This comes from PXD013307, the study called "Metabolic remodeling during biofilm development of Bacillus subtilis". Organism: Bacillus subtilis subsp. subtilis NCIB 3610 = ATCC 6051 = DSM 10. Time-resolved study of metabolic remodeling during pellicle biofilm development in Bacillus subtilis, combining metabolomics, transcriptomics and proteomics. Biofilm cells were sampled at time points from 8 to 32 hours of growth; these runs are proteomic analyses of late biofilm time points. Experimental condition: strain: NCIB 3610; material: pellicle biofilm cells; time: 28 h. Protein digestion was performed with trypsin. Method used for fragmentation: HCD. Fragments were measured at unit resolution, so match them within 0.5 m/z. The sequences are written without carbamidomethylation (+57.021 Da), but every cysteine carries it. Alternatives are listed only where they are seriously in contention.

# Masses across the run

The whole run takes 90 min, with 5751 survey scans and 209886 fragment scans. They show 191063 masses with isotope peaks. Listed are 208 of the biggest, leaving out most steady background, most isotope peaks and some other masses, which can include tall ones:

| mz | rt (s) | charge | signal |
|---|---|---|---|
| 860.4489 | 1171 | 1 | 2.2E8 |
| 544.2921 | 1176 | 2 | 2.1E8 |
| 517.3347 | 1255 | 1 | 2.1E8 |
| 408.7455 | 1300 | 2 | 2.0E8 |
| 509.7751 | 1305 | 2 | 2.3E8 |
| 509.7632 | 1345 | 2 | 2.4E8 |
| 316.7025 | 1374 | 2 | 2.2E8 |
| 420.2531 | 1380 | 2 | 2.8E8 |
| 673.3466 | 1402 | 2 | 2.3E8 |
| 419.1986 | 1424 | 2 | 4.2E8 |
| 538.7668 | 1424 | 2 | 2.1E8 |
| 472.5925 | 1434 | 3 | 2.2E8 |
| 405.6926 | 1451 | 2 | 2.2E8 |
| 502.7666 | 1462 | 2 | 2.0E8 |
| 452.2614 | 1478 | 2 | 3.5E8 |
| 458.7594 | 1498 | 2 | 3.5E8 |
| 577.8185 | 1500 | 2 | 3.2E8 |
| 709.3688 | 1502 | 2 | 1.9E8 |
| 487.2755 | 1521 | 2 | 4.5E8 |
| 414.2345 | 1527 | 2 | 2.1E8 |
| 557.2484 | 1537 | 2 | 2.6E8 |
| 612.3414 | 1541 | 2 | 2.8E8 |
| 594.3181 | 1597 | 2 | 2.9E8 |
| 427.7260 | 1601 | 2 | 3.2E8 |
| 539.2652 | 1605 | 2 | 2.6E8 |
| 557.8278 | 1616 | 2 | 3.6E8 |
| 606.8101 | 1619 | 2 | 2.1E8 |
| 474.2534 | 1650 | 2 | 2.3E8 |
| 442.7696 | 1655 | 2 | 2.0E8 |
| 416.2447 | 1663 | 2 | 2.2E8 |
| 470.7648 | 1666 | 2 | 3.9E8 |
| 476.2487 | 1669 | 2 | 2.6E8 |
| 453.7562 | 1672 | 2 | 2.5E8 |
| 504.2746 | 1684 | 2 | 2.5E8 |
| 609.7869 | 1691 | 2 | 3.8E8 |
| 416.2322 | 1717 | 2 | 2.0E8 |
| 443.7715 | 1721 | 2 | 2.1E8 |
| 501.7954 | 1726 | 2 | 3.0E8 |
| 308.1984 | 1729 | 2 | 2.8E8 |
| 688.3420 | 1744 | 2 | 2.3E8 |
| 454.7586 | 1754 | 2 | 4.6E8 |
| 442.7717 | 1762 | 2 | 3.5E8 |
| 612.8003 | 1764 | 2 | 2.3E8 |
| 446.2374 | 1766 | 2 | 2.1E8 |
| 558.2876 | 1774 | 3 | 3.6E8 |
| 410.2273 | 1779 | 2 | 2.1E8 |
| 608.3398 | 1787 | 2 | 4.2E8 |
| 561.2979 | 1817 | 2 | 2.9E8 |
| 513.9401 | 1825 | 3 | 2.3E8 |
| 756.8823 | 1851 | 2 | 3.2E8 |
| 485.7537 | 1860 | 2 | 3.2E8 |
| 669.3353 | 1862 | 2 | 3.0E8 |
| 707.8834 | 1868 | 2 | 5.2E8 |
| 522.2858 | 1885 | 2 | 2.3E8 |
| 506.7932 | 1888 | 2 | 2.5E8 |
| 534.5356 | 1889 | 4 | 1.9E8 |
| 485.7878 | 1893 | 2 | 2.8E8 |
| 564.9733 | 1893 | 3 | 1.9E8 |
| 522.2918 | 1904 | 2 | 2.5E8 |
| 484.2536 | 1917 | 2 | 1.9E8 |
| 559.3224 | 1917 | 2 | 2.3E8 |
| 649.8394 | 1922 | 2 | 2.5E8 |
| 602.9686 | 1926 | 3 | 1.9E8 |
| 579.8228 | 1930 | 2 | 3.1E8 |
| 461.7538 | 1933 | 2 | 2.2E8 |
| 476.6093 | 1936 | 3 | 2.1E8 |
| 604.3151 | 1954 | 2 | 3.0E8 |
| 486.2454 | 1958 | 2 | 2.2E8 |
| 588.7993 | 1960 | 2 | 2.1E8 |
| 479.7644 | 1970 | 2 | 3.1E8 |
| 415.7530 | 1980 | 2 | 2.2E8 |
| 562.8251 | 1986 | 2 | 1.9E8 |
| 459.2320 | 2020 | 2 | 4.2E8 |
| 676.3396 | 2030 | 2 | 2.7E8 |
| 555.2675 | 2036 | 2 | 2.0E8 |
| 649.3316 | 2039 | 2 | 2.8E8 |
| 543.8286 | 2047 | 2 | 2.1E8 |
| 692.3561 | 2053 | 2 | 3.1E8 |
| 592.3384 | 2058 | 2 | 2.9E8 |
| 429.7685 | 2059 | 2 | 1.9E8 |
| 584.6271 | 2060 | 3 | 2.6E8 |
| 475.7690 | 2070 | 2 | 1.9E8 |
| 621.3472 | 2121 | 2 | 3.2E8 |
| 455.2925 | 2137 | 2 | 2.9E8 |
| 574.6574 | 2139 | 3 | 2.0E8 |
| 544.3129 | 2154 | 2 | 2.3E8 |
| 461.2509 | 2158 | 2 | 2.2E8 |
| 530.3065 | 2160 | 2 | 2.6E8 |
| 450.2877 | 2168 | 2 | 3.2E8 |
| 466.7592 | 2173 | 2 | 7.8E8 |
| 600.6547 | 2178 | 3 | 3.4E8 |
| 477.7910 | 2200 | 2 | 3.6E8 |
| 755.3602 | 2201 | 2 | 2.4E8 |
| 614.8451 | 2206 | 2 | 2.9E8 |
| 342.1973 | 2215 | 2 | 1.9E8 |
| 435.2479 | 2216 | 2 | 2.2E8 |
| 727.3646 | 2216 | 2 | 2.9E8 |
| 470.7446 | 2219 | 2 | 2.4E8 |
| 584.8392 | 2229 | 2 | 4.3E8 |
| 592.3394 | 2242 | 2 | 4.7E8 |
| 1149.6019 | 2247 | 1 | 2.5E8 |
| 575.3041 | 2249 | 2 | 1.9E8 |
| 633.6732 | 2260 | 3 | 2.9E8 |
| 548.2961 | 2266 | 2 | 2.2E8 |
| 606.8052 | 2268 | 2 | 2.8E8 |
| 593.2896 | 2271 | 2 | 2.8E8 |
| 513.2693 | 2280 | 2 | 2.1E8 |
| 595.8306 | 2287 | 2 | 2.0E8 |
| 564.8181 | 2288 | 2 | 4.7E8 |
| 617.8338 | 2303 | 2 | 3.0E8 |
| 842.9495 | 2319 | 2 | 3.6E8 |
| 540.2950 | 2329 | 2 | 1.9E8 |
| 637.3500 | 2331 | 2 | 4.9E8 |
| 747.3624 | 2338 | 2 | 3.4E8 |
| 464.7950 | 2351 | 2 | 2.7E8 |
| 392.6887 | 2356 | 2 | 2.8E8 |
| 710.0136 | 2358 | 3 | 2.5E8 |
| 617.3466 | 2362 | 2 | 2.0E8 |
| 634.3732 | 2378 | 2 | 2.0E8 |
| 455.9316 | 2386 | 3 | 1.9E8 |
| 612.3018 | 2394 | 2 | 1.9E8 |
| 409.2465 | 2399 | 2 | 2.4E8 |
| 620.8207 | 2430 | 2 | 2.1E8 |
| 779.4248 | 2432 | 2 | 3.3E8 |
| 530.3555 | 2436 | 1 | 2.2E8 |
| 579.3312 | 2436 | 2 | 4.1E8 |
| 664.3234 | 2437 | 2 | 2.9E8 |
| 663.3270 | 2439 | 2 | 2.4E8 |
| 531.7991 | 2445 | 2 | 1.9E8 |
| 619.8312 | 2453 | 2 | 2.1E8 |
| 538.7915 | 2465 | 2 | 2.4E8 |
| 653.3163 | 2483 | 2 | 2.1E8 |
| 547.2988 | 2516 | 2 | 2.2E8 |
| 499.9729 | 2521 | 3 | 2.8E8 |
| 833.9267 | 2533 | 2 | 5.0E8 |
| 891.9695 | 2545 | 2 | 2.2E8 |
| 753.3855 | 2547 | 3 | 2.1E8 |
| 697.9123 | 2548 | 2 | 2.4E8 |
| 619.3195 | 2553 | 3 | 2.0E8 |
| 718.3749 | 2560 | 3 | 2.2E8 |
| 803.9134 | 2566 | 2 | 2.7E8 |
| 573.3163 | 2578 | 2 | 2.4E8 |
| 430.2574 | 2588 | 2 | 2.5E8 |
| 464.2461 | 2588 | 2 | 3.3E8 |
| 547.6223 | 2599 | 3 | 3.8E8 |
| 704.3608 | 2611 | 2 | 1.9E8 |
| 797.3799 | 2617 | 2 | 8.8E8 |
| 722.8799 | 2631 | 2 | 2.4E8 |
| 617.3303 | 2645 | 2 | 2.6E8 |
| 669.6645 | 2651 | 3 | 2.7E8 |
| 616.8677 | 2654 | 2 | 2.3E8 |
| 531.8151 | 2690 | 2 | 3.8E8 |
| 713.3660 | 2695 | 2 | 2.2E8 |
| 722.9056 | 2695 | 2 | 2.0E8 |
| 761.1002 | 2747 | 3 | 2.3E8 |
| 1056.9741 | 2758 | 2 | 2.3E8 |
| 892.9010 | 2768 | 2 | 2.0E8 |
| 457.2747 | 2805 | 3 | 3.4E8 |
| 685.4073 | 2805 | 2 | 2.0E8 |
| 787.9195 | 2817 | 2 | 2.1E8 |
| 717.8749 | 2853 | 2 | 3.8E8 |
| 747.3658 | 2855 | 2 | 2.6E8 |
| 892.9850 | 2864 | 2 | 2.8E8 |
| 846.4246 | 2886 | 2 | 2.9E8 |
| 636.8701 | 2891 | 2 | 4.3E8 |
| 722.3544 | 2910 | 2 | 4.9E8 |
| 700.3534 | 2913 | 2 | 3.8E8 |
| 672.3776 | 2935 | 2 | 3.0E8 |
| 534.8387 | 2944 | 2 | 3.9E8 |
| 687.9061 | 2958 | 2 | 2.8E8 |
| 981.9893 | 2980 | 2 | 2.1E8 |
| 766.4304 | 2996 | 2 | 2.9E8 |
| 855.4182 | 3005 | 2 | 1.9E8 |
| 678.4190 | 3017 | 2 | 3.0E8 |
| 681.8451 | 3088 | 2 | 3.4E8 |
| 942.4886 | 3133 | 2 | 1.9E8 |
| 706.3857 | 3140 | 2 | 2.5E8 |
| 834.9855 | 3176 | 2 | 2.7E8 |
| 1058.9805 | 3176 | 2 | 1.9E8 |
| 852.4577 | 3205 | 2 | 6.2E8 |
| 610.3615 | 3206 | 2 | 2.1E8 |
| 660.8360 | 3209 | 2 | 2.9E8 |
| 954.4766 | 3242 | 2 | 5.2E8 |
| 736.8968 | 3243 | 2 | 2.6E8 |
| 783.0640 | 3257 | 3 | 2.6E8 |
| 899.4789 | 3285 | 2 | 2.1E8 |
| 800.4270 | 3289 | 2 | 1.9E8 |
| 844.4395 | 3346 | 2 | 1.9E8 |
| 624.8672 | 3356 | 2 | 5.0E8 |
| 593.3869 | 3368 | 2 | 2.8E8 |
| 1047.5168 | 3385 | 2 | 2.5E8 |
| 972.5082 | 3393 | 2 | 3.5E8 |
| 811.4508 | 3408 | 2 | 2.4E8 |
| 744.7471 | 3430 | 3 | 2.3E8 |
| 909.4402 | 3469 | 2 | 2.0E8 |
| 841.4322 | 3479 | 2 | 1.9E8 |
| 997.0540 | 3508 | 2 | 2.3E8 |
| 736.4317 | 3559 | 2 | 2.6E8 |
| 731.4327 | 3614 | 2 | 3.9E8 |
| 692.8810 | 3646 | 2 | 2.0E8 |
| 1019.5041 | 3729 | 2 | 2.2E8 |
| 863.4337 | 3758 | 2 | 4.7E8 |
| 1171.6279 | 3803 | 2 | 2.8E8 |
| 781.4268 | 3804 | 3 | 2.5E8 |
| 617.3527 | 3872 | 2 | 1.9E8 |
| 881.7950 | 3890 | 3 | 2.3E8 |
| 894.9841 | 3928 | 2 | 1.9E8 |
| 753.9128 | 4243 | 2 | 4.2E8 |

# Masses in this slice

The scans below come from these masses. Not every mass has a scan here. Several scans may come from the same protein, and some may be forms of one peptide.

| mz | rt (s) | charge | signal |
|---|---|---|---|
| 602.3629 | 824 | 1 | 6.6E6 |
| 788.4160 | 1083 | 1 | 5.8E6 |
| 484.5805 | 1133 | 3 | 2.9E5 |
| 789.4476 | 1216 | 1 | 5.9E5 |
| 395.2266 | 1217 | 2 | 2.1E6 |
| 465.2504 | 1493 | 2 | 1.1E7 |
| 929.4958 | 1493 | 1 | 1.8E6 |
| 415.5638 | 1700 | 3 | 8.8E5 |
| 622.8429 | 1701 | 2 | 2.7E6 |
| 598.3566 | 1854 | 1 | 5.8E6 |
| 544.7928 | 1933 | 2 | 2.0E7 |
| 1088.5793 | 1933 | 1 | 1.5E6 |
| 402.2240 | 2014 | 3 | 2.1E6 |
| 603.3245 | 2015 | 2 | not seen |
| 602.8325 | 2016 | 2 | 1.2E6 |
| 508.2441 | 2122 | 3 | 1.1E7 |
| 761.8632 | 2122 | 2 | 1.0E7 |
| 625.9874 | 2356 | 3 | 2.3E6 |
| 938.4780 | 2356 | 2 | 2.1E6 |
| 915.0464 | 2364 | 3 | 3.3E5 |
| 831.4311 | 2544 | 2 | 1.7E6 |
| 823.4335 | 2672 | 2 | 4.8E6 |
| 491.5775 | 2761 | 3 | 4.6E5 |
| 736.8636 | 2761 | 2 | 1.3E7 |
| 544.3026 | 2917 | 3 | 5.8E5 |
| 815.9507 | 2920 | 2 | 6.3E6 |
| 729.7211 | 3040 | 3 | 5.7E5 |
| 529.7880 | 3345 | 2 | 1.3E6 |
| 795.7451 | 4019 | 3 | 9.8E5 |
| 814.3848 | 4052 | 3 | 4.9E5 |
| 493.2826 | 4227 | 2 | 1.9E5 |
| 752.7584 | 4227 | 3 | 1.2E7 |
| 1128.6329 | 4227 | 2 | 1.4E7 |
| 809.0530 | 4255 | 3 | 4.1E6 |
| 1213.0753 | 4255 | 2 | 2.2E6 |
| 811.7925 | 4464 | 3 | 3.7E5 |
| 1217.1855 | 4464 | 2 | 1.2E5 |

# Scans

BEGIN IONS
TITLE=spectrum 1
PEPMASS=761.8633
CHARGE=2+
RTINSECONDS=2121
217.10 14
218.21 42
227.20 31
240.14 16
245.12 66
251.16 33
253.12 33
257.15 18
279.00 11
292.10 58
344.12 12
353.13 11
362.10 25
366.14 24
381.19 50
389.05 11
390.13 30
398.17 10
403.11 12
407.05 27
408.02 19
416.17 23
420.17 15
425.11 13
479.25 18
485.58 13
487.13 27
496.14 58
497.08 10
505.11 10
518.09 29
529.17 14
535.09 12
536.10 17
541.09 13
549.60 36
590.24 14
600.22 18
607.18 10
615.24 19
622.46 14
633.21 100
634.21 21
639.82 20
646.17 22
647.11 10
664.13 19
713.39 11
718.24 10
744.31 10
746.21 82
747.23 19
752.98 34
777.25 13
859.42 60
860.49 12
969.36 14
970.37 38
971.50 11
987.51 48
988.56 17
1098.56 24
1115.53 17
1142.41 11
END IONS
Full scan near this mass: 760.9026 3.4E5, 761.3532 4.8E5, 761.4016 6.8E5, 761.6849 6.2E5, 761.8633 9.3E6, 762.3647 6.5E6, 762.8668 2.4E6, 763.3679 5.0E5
Possible identities:
1. EDYQQIIHDYAK - 0.99
Protein: Uncharacterized protein YjzH (yjzH, C0H3Z2)
Fragment matches: y2 218.21; y3 381.19; y4 496.14; y5 633.21; y6 746.21; y7 859.42; y8 987.51; y9 1115.53; y10^2 639.82; b2 245.12; b4 536.10; b5 664.13; b6 777.25; b9 1142.41; y4-17 479.25; y5-18 615.24; y9-17 1098.56; b3-18 390.13; b4-18 518.09; b5-18 646.17; a2 217.10; precursor-18^2 752.98; y4 isotope 497.08; y5 isotope 634.21; y6 isotope 747.23; y7 isotope 860.49; y8 isotope 988.56

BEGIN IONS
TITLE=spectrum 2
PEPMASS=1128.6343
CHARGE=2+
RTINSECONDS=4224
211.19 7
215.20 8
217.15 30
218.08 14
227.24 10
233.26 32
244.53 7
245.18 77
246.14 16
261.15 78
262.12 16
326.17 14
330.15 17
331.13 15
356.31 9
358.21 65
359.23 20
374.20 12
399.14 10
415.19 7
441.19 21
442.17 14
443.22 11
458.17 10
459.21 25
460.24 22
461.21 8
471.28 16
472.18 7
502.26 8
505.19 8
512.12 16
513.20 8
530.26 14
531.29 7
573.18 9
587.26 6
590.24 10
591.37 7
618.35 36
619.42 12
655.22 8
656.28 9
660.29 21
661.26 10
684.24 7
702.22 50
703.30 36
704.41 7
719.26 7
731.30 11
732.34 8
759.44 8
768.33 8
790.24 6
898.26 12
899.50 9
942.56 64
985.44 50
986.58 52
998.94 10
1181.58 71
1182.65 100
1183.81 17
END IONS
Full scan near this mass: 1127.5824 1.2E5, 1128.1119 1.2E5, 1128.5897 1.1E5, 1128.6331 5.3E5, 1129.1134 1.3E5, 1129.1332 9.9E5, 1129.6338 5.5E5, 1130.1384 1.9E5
Possible identities:
1. LFIPFITAGDPVPEVSIELAK - 0.99
Protein: Tryptophan synthase alpha chain (trpA, P07601)
Fragment matches: y2 218.08; y3 331.13; y4 460.24; y5 573.18; y6 660.29; y7 759.44; y9 985.44; y11 1181.58; y19^2 998.94; b2 261.15; b3 374.20; b4 471.28; b5 618.35; b6 731.30; b3-18 356.31; a2 233.26; a5 590.24; y4 isotope 461.21; b5 isotope 619.42; y6 isotope 661.26

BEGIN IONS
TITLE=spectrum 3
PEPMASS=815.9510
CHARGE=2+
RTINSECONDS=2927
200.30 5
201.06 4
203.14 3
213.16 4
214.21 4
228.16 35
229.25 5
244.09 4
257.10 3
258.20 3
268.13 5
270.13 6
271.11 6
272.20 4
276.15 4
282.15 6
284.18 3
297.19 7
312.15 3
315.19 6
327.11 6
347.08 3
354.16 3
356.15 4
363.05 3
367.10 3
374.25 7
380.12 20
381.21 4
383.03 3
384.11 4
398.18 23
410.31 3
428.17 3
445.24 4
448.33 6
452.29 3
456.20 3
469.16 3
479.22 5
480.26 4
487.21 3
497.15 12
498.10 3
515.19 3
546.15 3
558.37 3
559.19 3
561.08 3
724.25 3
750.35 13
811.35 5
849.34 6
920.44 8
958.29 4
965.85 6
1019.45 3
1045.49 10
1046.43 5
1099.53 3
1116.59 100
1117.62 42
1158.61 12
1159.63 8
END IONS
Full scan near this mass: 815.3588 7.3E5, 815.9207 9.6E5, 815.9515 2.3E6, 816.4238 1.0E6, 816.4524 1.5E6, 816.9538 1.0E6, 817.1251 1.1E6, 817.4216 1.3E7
Possible identities:
1. NLSTVPVAVGFGISNR - 0.99
Protein: Tryptophan synthase alpha chain (trpA, P07601)
Fragment matches: y7 750.35; y8 849.34; y10 1019.45; y11 1116.59; b2 228.16; b3 315.19; b5 515.19; y2-18 271.11; y11-17 1099.53; b3-18 297.19; b4-18 398.18; b5-18 497.15; a5 487.21; b5-18 isotope 498.10; y11 isotope 1117.62

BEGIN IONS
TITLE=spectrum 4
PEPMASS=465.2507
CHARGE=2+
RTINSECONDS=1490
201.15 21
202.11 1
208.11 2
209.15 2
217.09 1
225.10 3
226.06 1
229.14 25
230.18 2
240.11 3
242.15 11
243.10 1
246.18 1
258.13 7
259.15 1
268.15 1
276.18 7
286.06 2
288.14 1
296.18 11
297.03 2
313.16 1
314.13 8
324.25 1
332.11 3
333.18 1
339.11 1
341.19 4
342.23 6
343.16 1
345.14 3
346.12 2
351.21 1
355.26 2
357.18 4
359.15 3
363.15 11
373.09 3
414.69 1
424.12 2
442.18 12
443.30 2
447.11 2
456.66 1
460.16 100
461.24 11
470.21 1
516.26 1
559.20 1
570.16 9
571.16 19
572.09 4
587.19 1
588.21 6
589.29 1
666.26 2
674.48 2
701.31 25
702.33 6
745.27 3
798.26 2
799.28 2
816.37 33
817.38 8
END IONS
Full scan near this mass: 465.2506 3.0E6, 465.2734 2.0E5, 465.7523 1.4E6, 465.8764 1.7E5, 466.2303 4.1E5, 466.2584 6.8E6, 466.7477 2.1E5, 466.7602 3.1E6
Possible identities:
1. LDLQPSEK - 0.99
Protein: Tryptophan synthase alpha chain (trpA, P07601)
Fragment matches: y2 276.18; y3 363.15; y4 460.16; y5 588.21; y6 701.31; y7 816.37; b2 229.14; b3 342.23; y2-18 258.13; y3-18 345.14; y5-18 570.16; y5-17 571.16; y7-17 799.28; a2 201.15; a3 314.13; y4-18 or a4 442.18; y4 isotope 461.24; y5-17 isotope 572.09; y5 isotope 589.29; y6 isotope 702.33; y7 isotope 817.38

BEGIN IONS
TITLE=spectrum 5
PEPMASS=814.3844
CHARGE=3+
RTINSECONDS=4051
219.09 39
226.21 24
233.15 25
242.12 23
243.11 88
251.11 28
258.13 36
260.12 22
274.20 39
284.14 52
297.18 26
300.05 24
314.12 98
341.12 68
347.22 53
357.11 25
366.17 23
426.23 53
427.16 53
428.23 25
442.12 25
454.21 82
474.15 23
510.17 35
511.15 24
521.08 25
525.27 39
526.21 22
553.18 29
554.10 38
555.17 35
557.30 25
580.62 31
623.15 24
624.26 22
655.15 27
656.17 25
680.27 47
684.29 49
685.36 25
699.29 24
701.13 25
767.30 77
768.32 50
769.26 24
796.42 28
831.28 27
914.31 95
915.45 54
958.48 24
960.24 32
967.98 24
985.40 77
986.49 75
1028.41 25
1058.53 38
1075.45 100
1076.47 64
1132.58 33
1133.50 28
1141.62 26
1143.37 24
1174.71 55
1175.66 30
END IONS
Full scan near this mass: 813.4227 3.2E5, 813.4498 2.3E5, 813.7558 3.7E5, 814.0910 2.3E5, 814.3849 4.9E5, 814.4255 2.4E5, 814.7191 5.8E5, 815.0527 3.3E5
Possible identities:
1. NQALQEFEDYAM[+15.9949]AFSGLYSLK - 0.99
Protein: Tryptophan synthase alpha chain (trpA, P07601)
Fragment matches: y2 260.12; y3 347.22; y4 510.17; y6 680.27; y7 767.30; y8 914.31; y9 985.40; y10 1132.58; b2 243.11; b3 314.12; b6 684.29; b7 831.28; b9 1075.45; b11^2 655.15; y2-18 242.12; b6 isotope 685.36; y7 isotope 768.32; y8 isotope 915.45; b9 isotope 1076.47; y10 isotope 1133.50

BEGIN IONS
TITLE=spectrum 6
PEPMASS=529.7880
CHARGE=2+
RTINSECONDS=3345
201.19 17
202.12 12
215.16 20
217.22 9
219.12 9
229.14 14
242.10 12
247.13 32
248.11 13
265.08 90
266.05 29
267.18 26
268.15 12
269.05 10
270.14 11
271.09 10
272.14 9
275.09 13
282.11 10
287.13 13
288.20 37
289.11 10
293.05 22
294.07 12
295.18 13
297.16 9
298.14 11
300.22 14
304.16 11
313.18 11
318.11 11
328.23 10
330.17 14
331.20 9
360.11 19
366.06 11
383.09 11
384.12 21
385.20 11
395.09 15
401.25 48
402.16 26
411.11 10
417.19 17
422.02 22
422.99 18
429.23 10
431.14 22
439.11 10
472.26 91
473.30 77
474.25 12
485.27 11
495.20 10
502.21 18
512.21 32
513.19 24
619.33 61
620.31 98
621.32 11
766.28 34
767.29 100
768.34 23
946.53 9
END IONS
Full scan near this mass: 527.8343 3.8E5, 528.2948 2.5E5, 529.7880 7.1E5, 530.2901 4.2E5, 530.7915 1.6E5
Possible identities:
1. EYFFALLR - 0.98
Protein: Tryptophan synthase alpha chain (trpA, P07601)
Fragment matches: y2 288.20; y3 401.25; y4 472.26; y5 619.33; y6 766.28; b2 293.05; y2-18 270.14; b2-18 275.09; a2 265.08

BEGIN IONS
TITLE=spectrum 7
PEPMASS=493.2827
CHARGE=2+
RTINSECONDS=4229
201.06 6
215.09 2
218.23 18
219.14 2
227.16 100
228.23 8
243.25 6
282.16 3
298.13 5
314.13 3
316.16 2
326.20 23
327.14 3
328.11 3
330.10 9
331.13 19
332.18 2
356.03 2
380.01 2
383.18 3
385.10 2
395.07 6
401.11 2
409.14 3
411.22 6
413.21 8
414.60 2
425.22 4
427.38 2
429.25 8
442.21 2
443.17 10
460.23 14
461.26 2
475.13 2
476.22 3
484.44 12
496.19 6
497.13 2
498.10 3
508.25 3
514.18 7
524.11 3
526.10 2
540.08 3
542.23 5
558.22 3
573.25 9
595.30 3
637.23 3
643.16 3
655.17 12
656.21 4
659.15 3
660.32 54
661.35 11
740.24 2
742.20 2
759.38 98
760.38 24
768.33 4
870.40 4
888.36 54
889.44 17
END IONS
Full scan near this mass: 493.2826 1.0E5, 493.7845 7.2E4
Compared with scan 2, the neutral mass is about 1270.70 Da lighter. The two peak together, so the shorter may have broken off the longer in the ion source. Recurring here: that scan's y2, y3, y4, y5, y6 and y7.
Possible identities:
1. PEVSIELAK - 0.99
Protein: Tryptophan synthase alpha chain (trpA, P07601)
Fragment matches: y2 218.23; y3 331.13; y4 460.23; y5 573.25; y6 660.32; y7 759.38; y8 888.36; b2 227.16; b3 326.20; b4 413.21; b5 526.10; b6 655.17; b7 768.33; y2-17 201.06; y3-17 314.13; y4-18 442.21; y4-17 443.17; y8-18 870.40; b4-18 395.07; b5-18 508.25; b6-18 637.23; a3 298.13; precursor-18^2 484.44; y4 isotope 461.26; b6 isotope 656.21; y6 isotope 661.35; y7 isotope 760.38; y8 isotope 889.44

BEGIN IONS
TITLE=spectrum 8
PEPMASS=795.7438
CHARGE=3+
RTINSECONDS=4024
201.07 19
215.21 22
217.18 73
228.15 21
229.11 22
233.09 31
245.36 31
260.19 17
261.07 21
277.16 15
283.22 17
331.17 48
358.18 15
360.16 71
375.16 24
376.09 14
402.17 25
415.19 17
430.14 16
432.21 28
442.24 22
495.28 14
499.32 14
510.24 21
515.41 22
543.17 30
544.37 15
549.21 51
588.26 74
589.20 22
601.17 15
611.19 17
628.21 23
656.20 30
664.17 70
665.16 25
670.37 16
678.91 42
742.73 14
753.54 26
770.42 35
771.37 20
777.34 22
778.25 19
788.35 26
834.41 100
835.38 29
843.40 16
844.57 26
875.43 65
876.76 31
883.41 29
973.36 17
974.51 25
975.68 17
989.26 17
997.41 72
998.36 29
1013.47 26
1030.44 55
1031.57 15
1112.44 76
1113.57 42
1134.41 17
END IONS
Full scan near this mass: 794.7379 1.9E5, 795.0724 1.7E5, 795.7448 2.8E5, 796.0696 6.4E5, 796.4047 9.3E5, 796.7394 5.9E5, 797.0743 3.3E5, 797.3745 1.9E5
Possible identities:
1. TIIEQAEGFVYCVSSLGVTGVR - 0.90
Protein: Tryptophan synthase alpha chain (trpA, P07601)
Fragment matches: y3 331.17; y4 432.21; y6 588.26; y8 788.35; y9 875.43; y10 974.51; b2 215.21; b6 656.20; y4-17 415.19; y8-18 770.42; y6 isotope 589.20; y10 isotope 975.68

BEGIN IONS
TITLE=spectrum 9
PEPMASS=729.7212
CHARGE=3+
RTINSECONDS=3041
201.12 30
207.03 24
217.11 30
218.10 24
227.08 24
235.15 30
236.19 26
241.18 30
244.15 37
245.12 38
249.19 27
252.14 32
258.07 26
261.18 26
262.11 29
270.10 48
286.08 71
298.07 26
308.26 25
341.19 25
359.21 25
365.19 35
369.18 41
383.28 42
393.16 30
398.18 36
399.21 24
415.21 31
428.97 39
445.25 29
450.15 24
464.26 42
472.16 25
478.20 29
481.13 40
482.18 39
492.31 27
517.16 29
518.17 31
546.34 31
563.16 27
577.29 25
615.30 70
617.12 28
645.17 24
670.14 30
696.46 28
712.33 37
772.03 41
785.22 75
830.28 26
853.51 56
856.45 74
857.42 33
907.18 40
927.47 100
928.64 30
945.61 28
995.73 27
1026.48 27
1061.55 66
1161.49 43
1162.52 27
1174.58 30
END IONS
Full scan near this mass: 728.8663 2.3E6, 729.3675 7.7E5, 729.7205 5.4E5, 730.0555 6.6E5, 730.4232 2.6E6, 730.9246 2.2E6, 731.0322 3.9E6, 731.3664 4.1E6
Possible identities:
1. VPTAIYANSDEVAAGIHLFAK - 0.99
Protein: Catabolite control protein B (ccpB, P37517)
Fragment matches: y2 218.10; y3 365.19; y4 478.20; y5 615.30; y5^2 308.26; y7^2 393.16; y8 856.45; y9 927.47; y10 1026.48; y15^2 772.03; y16^2 853.51; y18^2 945.61; b3 298.07; b4 369.18; b6 645.17; b8 830.28; b10^2 517.16; b11 1161.49; y2-17 201.12; a3 270.10; a4 341.19; b5-18 or y9^2 464.26; y8 isotope 857.42; y9 isotope 928.64; b11 isotope 1162.52

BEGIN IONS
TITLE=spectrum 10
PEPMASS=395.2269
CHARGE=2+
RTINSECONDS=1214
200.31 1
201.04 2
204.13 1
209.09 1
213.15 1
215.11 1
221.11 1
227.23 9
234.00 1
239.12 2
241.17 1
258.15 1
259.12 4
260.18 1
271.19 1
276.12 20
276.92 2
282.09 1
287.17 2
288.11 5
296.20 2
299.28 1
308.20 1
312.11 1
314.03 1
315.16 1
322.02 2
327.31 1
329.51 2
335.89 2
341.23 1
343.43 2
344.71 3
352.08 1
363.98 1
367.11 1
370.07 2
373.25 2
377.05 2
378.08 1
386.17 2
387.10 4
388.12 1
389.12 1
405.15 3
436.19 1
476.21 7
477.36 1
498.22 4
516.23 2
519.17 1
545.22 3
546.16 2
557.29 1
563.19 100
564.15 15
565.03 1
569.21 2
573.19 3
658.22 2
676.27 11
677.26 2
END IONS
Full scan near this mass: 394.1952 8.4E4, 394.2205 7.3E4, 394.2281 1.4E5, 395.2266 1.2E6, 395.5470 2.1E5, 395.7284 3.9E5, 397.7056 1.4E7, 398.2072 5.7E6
Possible identities:
1. LISAETR - 0.90
Protein: Tryptophan synthase alpha chain (trpA, P07601)
Fragment matches: y2 276.12; y3 405.15; y4 476.21; y5 563.19; y6 676.27; b2 227.23; y2-17 259.12; y3-18 387.10; y5-18 545.22; precursor-18^2 386.17; y4 isotope 477.36; y5 isotope 564.15; y6 isotope 677.26

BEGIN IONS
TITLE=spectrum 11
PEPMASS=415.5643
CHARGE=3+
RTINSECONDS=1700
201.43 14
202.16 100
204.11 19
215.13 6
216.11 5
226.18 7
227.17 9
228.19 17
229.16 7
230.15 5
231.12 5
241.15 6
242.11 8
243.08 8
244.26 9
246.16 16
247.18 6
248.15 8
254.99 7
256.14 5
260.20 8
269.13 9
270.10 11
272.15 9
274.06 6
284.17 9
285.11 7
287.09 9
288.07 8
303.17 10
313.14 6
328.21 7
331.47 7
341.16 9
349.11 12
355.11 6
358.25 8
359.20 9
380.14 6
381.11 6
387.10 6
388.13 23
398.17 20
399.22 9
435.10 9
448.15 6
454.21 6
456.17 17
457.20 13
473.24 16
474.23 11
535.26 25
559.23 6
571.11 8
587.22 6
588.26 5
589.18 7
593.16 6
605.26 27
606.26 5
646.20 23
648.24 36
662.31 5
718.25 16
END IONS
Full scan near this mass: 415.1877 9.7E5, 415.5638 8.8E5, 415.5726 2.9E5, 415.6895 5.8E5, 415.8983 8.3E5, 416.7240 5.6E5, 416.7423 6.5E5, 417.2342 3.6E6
Possible identities:
1. RALDQGMNIVK - 0.90
Protein: Tryptophan synthase alpha chain (trpA, P07601)
Fragment matches: y2 246.16; y3 359.20; y4 473.24; y5^2 303.17; b3 341.16; b4 456.17; a3 313.14; b2 or y2-18 228.19

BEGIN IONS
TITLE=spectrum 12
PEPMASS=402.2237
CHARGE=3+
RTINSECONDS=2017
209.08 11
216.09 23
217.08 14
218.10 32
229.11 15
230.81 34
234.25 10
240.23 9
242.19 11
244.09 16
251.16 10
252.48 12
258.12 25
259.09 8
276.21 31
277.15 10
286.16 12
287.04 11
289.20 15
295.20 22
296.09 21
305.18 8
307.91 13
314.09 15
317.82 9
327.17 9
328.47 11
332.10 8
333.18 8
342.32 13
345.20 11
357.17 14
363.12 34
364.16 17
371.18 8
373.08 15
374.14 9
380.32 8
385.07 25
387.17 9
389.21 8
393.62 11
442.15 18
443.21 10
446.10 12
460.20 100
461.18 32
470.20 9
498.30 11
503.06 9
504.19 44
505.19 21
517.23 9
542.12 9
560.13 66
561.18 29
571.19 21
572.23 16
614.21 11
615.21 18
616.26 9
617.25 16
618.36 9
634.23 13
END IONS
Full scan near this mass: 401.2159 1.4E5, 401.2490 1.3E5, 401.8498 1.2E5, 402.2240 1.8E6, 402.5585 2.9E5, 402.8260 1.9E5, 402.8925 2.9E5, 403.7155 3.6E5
Against scan 4, the neutral mass is about 275.16 Da heavier. The peaks in common include scan 4's y3 and y4. Moved by the same mass: scan 4's b2 to 504.19 (b4 here), b3 to 617.25 (b5 here).
Possible identities:
1. FKLDLQPSEK - 0.98
Protein: Tryptophan synthase alpha chain (trpA, P07601)
Fragment matches: y3 363.12; y4 460.20; y4^2 230.81; b3 389.21; b4 504.19; b5 617.25; b2-18 or y2-18 258.12; y2 or b2 276.21; y4 isotope 461.18

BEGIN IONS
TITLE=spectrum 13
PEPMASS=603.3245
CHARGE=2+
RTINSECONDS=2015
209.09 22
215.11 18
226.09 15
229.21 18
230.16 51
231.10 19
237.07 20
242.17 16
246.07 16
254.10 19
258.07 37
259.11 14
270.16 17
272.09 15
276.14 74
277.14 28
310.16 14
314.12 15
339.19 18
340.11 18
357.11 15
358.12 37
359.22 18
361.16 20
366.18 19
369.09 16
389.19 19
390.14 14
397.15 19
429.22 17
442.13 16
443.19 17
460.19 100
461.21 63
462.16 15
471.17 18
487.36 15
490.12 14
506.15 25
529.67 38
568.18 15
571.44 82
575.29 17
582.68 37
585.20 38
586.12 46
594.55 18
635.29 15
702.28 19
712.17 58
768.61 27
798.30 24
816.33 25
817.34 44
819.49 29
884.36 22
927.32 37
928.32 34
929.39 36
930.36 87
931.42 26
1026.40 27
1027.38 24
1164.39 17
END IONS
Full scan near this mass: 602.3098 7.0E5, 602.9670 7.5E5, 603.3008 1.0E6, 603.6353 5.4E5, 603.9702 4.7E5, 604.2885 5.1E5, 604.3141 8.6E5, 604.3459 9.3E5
Possible identities:
1. FKLDLQ[+0.9840]PSEK - 0.75
Protein: Tryptophan synthase alpha chain (trpA, P07601), if the peptide is right
Fragment matches: y4 460.19; y6 702.28; y7 817.34; y8 930.36; y9^2 529.67; b3 389.19; y4-17 443.19; b2-18 258.07; a3 361.16; y2 or b2 276.14; precursor-18^2 594.55; y8 isotope 931.42

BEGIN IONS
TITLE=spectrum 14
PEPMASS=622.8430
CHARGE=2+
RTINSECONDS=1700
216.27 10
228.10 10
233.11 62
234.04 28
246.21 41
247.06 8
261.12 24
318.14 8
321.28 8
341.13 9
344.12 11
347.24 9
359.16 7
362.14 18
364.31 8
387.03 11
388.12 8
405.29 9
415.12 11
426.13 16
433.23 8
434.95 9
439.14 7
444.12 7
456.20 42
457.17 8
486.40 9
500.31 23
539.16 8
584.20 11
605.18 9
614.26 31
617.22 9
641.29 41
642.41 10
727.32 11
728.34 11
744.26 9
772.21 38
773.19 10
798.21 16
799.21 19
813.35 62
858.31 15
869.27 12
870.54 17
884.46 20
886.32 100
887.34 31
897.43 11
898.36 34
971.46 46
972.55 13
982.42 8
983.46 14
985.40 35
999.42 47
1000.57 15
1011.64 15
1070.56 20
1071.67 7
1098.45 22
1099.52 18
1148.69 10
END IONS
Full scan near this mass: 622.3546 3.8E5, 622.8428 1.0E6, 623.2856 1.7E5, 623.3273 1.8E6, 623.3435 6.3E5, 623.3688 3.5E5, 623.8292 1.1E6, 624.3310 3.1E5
The same neutral mass as scan 11, at another charge and at about the same time. The peaks in common include that scan's b3, b4, y2 and y3.
Possible identities:
1. RALDQGMNIVK - 0.99
Protein: Tryptophan synthase alpha chain (trpA, P07601)
Fragment matches: y2 246.21; y3 359.16; b2 228.10; b3 341.13; b4 456.20; b5 584.20; b6 641.29; b6^2 321.28; b7 772.21; b8 886.32; b9 999.42; b10 1098.45; b4-17 439.14; b8-17 869.27; b9-17 982.42; a7 744.26; a8 858.31; b9^2 or y9-18^2 500.31; b4 isotope 457.17; b6 isotope 642.41; b7 isotope 773.19; b8 isotope 887.34; b9 isotope 1000.57; b10 isotope 1099.52

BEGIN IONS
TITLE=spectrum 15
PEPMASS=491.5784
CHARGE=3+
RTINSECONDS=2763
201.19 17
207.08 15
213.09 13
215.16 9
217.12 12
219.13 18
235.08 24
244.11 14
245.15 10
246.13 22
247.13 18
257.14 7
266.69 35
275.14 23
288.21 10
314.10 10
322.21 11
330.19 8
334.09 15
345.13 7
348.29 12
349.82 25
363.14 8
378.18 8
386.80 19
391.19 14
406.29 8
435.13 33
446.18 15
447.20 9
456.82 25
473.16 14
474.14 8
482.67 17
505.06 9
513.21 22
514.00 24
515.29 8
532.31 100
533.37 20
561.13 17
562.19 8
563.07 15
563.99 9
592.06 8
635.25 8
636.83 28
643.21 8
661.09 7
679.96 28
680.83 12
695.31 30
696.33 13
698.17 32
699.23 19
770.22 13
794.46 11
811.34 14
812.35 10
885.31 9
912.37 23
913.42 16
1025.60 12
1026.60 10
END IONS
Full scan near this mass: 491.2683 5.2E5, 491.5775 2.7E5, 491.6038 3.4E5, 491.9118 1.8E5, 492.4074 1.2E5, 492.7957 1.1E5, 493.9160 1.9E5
Possible identities:
1. NEFNSSVYPFIR - 0.99
Protein: Tryptophan synthase alpha chain (trpA, P07601)
Fragment matches: y2 288.21; y3 435.13; y4 532.31; y4^2 266.69; y5 695.31; y5^2 348.29; y6 794.46; y11^2 679.96; b2 244.11; b3 391.19; b4 505.06; b5 592.06; y4-17 515.29; b6-18 661.09; a3 363.14; y4 isotope 533.37; y5 isotope 696.33

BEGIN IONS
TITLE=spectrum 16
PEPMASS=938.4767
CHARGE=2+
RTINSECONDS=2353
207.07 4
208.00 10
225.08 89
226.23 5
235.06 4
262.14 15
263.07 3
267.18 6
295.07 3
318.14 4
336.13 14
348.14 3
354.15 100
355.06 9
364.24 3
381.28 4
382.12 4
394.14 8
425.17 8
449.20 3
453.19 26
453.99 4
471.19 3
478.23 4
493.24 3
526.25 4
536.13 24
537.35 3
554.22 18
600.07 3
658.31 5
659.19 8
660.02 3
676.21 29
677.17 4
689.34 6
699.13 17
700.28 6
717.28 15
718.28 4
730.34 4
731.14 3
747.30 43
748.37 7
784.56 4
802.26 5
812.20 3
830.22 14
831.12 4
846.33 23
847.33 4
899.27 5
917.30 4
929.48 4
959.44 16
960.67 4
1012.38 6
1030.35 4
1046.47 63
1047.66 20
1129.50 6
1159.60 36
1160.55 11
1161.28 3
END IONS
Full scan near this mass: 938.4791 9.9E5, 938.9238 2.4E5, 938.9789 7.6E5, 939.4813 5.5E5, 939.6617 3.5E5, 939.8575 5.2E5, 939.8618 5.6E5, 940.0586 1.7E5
Possible identities:
1. SHEVTYISLVAPTSESR - 0.99
Protein: Tryptophan synthase alpha chain (trpA, P07601)
Fragment matches: y2 262.14; y4 478.23; y6 676.21; y7 747.30; y8 846.33; y9 959.44; y10 1046.47; y11 1159.60; b2 225.08; b3 354.15; b4 453.19; b5 554.22; b6 717.28; b7 830.22; b8 917.30; b9 1030.35; b10 1129.50; y6-18 658.31; y6-17 659.19; y7-17 730.34; b2-18 207.07; b2-17 208.00; b3-18 336.13; b5-18 536.13; b6-18 699.13; b9-18 1012.38; a4 425.17; a5 526.25; a6 689.34; precursor-18^2 929.48; b3 isotope 355.06; y6-17 isotope 660.02; y6 isotope 677.17; b6-18 isotope 700.28; b6 isotope 718.28; y7 isotope 748.37; b7 isotope 831.12; y8 isotope 847.33; y10 isotope 1047.66; y11 isotope 1160.55

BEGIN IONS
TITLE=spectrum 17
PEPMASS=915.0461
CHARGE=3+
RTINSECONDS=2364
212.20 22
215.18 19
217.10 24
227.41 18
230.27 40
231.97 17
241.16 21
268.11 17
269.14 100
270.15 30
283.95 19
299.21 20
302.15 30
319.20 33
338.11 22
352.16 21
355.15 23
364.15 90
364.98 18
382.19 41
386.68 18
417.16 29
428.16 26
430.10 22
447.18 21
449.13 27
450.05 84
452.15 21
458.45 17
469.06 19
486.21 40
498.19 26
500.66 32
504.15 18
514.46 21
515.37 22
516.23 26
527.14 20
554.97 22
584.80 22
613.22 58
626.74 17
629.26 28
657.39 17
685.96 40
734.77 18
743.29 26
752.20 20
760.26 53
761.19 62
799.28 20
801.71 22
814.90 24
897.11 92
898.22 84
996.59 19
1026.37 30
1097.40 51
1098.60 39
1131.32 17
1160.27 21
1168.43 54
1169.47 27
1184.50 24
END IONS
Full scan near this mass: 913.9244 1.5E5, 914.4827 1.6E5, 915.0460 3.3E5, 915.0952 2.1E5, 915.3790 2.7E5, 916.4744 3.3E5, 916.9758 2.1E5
Possible identities:
1. HMLSGCNDMNDGELAAEHFYMSGR at M+1 - 0.95
Protein: Catabolite control protein B (ccpB, P37517)
Fragment matches: y2 231.97; y3 319.20; y4 450.05; y5 613.22; y6 760.26; y7 897.11; y8 1026.37; y9 1097.40; y10 1168.43; y10^2 584.80; y13^2 734.77; b2 269.14; b3 382.19; b4 469.06; b8^2 458.45; b10 1160.27; y3-17 302.15; y6-17 743.29; b3-18 364.15; a2 241.16; a5 498.19; y7^2 or b8-18^2 449.13; b3-18 isotope 364.98; y9 isotope 1098.60; y10 isotope 1169.47

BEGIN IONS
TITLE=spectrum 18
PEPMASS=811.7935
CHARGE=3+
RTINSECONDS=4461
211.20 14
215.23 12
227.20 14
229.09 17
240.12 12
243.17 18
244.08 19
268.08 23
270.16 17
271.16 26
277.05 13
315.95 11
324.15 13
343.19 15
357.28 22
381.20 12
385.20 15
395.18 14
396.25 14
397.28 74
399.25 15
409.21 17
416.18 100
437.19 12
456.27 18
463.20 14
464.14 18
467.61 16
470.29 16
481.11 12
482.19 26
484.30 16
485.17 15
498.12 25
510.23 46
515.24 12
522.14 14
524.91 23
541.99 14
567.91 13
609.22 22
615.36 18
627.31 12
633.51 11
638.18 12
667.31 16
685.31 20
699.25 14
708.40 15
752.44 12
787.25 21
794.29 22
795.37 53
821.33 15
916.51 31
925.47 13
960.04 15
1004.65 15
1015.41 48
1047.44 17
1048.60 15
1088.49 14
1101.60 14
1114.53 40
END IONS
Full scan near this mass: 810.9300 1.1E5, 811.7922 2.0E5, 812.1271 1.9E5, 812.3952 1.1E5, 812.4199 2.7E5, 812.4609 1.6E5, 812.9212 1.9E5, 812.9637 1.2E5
Possible identities:
1. NGVNIPIILFTYYNPVLQLNK - 0.90
Protein: Tryptophan synthase alpha chain (trpA, P07601)
Fragment matches: y5 615.36; y8 925.47; y9 1088.49; b3 271.16; b4 385.20; b5 498.12; b7 708.40; b8 821.33; y2-17 244.08; y4-18 484.30; b9-18 916.51; a3 or y2-18 243.17

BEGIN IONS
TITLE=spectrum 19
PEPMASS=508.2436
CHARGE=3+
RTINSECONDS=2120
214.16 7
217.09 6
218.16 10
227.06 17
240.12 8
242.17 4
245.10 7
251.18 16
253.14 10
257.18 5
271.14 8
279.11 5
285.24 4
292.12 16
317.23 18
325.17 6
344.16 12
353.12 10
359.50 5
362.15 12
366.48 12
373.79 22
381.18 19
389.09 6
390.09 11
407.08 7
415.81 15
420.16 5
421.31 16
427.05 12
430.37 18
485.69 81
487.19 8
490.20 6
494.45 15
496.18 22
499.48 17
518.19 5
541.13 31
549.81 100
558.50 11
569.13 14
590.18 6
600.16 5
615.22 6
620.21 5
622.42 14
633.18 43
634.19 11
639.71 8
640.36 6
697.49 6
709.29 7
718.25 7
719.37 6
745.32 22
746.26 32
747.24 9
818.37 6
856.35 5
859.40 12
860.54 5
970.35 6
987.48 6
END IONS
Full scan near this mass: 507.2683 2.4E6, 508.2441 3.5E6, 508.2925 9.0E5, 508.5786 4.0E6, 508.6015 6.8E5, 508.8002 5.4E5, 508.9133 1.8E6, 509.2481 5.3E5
The same neutral mass as scan 1, at another charge and at about the same time. Shared peaks include that scan's y2, y3, y4, y5, y6, y7, y8 and y10^2.
Possible identities:
1. EDYQQIIHDYAK - 0.99
Protein: Uncharacterized protein YjzH (yjzH, C0H3Z2)
Fragment matches: y2 218.16; y3 381.18; y4 496.18; y5 633.18; y5^2 317.23; y6 746.26; y6^2 373.79; y7 859.40; y7^2 430.37; y8 987.48; y8^2 494.45; y9^2 558.50; y10^2 639.71; y10^3 427.05; y11^2 697.49; b2 245.10; b6^2 389.09; y5-18 615.22; b2-18 227.06; b3-18 390.09; b4-18 518.19; a2 217.09; y8-18^2 or y8-17^2 485.69; y5 isotope 634.19; y6 isotope 747.24; y7 isotope 860.54

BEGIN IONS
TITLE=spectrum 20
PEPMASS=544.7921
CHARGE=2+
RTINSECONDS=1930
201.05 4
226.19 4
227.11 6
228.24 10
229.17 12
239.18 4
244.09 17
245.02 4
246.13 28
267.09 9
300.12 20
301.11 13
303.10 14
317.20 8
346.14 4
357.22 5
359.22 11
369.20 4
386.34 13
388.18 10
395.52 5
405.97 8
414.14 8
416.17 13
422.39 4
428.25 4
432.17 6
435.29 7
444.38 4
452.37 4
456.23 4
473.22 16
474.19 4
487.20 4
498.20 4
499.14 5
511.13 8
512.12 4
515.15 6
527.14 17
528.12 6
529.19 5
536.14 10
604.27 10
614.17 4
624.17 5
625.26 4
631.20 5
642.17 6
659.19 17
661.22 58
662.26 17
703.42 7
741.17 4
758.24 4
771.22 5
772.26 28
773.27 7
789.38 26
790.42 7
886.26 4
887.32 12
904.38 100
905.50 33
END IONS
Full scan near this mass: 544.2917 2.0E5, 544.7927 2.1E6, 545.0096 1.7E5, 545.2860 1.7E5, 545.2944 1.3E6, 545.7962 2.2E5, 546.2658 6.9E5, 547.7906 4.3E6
Relative to scan 11, the neutral mass is about 156.10 Da lighter. Recurring here: that scan's y2, y3, y4 and y5^2. Shifted by that mass: scan 11's b4 to 300.12 (b3 here).
Possible identities:
1. ALDQGMNIVK - 0.99
Protein: Tryptophan synthase alpha chain (trpA, P07601)
Fragment matches: y2 246.13; y3 359.22; y4 473.22; y5 604.27; y5^2 303.10; y6 661.22; y7 789.38; y8 904.38; b3 300.12; b4 428.25; y2-17 229.17; y4-17 456.23; y7-17 772.26; y8-17 887.32; y4 isotope 474.19; y6 isotope 662.26; y7-17 isotope 773.27; y7 isotope 790.42; y8 isotope 905.50

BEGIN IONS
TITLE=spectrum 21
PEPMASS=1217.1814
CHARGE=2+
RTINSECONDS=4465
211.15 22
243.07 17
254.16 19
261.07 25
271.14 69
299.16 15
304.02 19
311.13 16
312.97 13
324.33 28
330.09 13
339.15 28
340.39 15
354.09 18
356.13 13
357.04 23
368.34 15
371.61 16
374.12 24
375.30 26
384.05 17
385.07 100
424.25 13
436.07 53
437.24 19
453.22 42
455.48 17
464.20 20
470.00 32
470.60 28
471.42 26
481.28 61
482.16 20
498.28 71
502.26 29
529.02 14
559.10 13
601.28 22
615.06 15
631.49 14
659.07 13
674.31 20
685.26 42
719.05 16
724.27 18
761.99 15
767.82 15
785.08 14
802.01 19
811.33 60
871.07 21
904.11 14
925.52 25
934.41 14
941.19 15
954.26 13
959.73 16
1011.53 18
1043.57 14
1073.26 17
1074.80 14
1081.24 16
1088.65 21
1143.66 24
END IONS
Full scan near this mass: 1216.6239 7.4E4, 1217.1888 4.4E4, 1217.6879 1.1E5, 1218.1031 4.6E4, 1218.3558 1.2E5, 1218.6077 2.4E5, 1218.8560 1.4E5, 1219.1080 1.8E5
Same neutral mass as scan 18, in a different charge state and at about the same time. Shared peaks include that scan's b3, b4, b5, y8 and y9.
Possible identities:
1. NGVNIPIILFTYYNPVLQLNK - 0.99
Protein: Tryptophan synthase alpha chain (trpA, P07601)
Fragment matches: y2 261.07; y3 374.12; y4 502.26; y7 811.33; y8 925.52; y9 1088.65; b3 271.14; b4 385.07; b5 498.28; b9 934.41; y3-18 356.13; b3-17 254.16; b5-17 481.28; a3 or y2-18 243.07; b5-17 isotope 482.16

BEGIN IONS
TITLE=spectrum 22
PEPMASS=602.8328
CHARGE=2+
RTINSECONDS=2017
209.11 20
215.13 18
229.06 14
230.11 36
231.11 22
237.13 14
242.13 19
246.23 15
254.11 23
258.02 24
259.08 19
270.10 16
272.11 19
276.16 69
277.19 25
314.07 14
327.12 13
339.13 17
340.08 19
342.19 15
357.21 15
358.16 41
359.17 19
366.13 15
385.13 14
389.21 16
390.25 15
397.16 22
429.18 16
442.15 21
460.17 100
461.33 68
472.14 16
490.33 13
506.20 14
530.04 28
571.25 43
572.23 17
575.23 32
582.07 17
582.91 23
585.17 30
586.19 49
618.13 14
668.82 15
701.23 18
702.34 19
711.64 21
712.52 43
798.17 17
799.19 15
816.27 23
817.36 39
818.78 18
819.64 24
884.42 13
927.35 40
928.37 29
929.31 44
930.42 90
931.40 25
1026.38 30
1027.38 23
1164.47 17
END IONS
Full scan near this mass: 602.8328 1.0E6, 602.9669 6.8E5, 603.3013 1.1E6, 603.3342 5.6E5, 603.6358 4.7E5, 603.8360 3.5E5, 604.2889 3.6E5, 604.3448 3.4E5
Compared with scan 4, this peptide measures about 275.16 Da heavier. Shared peaks include that scan's y4, y6 and y7.
Possible identities:
1. FKLDLQPSEK - 0.99
Protein: Tryptophan synthase alpha chain (trpA, P07601)
Fragment matches: y4 460.17; y6 701.23; y7 816.27; y8 929.31; b3 389.21; y4-18 442.15; b2-18 or y2-18 258.02; y2 or b2 276.16

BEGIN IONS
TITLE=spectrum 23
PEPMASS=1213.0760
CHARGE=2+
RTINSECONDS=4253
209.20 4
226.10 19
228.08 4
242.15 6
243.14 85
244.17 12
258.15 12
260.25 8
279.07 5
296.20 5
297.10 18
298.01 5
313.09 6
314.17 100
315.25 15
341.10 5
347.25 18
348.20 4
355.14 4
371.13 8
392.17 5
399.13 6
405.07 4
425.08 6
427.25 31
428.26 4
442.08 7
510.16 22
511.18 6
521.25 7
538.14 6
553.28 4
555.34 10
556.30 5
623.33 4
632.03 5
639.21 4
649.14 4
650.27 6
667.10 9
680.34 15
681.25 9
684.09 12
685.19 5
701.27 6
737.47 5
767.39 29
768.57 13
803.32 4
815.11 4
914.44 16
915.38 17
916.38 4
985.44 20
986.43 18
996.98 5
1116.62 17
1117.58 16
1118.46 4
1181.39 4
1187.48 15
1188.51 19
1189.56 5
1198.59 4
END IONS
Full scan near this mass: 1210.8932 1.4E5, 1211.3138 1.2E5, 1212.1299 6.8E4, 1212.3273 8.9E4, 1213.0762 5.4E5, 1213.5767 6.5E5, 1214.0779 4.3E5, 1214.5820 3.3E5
Relative to scan 5, this peptide measures about 15.99 Da lighter. The peaks in common include that scan's b6, y2, y3, y4, y6, y7, y8 and y9. Shifted by that mass: scan 5's y10 to 1116.62.
Possible identities:
1. NQALQEFEDYAMAFSGLYSLK - 0.99
Protein: Tryptophan synthase alpha chain (trpA, P07601)
Fragment matches: y2 260.25; y3 347.25; y4 510.16; y5 623.33; y6 680.34; y7 767.39; y8 914.44; y9 985.44; y10 1116.62; y11 1187.48; b2 243.14; b3 314.17; b4 427.25; b5 555.34; b6 684.09; y2-18 242.15; b2-17 226.10; b3-18 296.20; b3-17 297.10; b5-17 538.14; a4 399.13; a7 803.32; b6-17 or y12-18^2 667.10; b4 isotope 428.26; y4 isotope 511.18; b5 isotope 556.30; b6 isotope 685.19; y7 isotope 768.57

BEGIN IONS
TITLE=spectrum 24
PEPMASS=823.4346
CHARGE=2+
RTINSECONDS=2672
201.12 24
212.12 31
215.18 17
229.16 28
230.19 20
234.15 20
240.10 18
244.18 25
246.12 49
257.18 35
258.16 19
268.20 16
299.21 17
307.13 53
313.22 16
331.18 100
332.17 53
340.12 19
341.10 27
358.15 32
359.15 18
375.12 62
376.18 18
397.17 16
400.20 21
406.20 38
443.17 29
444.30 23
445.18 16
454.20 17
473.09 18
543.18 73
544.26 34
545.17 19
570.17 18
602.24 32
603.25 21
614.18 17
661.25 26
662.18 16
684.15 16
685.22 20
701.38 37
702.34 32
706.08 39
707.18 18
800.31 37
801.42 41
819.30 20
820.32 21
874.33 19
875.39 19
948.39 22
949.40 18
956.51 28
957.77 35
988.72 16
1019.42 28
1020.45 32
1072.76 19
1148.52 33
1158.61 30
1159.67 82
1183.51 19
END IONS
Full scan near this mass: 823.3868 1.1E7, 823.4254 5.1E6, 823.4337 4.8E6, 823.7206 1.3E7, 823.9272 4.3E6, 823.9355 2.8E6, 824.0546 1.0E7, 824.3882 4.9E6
Possible identities:
1. MNEISDGVVVGSALVR - 0.99
Protein: Tryptophan synthase alpha chain (trpA, P07601)
Fragment matches: y6 602.24; y7 701.38; y8 800.31; y10 956.51; y12 1158.61; b2 246.12; b3 375.12; b3-17 358.15; b3 isotope 376.18

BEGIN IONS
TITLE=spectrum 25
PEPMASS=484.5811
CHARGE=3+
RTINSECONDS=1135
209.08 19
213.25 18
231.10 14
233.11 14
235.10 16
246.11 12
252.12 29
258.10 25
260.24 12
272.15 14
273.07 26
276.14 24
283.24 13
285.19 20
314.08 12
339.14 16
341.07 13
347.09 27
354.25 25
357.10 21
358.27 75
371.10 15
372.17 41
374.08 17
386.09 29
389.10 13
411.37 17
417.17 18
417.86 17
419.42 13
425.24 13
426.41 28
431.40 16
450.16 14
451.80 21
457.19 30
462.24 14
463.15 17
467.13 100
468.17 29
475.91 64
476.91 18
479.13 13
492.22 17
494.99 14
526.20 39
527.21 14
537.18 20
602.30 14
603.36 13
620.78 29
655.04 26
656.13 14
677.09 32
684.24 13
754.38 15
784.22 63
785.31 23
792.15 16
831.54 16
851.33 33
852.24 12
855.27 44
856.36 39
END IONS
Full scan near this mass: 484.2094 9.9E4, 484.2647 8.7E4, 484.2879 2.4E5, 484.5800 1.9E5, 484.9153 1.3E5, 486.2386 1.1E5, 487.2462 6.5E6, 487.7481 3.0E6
Possible identities:
1. VLNHHPYVSEEK - 0.99
Protein: Catabolite control protein B (ccpB, P37517)
Fragment matches: y2 276.14; y4 492.22; y6 754.38; y7 851.33; y7^2 426.41; y8^2 494.99; y11^2 677.09; b2 213.25; b7^2 431.40; y7 isotope 852.24

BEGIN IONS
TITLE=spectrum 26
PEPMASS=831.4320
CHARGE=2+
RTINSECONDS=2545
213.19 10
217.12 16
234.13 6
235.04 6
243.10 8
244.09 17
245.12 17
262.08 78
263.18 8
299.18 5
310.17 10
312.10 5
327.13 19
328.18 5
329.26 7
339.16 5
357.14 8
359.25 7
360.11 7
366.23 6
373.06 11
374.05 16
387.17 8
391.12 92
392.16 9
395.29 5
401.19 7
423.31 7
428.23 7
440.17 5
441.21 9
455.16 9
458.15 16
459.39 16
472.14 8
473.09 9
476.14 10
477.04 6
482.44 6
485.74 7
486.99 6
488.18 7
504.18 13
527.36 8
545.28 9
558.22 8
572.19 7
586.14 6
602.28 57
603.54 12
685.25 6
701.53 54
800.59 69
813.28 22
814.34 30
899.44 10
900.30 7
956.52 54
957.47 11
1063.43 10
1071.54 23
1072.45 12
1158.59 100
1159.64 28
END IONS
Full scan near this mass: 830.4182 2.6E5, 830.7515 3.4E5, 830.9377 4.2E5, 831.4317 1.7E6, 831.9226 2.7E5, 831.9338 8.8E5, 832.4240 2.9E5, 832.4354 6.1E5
Against scan 24, the neutral mass is about 15.99 Da heavier. The peaks in common include scan 24's y6, y8, y10 and y12. Moved by the same mass: that scan's b2 to 262.08, b3 to 391.12.
Possible identities:
1. M[+15.9949]NEISDGVVVGSALVR - 0.99
Protein: Tryptophan synthase alpha chain (trpA, P07601)
Fragment matches: y3 387.17; y4 458.15; y5 545.28; y6 602.28; y8 800.59; y9 899.44; y10 956.52; y11 1071.54; y12 1158.59; b2 262.08; b3 391.12; b4 504.18; y4-18 440.17; b2-18 244.09; b3-18 373.06; b3-17 374.05; b4-17 486.99; a2 234.13; a4 476.14; y4-17 or y9-18^2 441.21; b3 isotope 392.16; y9 isotope 900.30; y10 isotope 957.47; y11 isotope 1072.45; y12 isotope 1159.64

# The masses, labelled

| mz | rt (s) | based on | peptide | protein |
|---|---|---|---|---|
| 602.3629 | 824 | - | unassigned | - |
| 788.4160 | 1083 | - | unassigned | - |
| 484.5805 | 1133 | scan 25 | VLNHHPYVSEEK | ccpB |
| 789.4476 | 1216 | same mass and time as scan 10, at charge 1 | LISAETR | trpA |
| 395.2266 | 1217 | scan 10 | LISAETR | trpA |
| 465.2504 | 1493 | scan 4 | LDLQPSEK | trpA |
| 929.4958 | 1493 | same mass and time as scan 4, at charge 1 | LDLQPSEK | trpA |
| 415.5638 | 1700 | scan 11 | RALDQGMNIVK | trpA |
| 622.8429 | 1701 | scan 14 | RALDQGMNIVK | trpA |
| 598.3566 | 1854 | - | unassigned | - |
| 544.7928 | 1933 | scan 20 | ALDQGMNIVK | trpA |
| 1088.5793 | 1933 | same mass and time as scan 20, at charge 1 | ALDQGMNIVK | trpA |
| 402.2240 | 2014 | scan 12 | FKLDLQPSEK | trpA |
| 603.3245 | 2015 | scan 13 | FKLDLQ[+0.9840]PSEK (uncertain) | trpA, if the peptide is right |
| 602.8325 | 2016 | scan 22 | FKLDLQPSEK | trpA |
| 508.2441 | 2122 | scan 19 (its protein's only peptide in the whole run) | EDYQQIIHDYAK | yjzH (rests on one peptide) |
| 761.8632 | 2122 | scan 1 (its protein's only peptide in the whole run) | EDYQQIIHDYAK | yjzH (rests on one peptide) |
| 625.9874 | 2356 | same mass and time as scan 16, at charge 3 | SHEVTYISLVAPTSESR | trpA |
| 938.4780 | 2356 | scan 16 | SHEVTYISLVAPTSESR | trpA |
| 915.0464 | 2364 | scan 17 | HMLSGCNDMNDGELAAEHFYMSGR at M+1 | ccpB |
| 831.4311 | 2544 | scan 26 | M[+15.9949]NEISDGVVVGSALVR | trpA |
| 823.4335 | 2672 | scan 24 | MNEISDGVVVGSALVR | trpA |
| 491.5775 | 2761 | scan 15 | NEFNSSVYPFIR | trpA |
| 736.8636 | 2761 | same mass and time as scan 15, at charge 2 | NEFNSSVYPFIR | trpA |
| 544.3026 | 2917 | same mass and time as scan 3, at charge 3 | NLSTVPVAVGFGISNR | trpA |
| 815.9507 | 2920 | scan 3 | NLSTVPVAVGFGISNR | trpA |
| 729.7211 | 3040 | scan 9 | VPTAIYANSDEVAAGIHLFAK | ccpB |
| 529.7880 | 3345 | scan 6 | EYFFALLR | trpA |
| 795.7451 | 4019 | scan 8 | TIIEQAEGFVYCVSSLGVTGVR | trpA |
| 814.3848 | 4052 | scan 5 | NQALQEFEDYAM[+15.9949]AFSGLYSLK | trpA |
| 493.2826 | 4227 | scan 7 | PEVSIELAK | trpA |
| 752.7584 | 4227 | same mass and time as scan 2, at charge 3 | LFIPFITAGDPVPEVSIELAK | trpA |
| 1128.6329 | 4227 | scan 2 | LFIPFITAGDPVPEVSIELAK | trpA |
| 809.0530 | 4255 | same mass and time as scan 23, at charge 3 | NQALQEFEDYAMAFSGLYSLK | trpA |
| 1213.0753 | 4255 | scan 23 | NQALQEFEDYAMAFSGLYSLK | trpA |
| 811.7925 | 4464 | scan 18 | NGVNIPIILFTYYNPVLQLNK | trpA |
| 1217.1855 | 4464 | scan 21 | NGVNIPIILFTYYNPVLQLNK | trpA |

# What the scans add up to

- Scans 2, 3, 4, 5, 6, 7, 8, 10, 11, 12, 14, 15, 16, 18, 20, 21, 22, 23, 24 and 26: 15 peptides of Tryptophan synthase alpha chain (trpA, P07601). These scans cover residues 2-32, 64-74, 85-113, 139-155, 158-191, 195-210, 216-231 and 240-267 of its 267 residues. Scan 13 may belong here too.
- Scans 9, 17 and 25: 3 peptides of Catabolite control protein B (ccpB, P37517). These scans cover residues 21-32 and 209-253 of its 311 residues.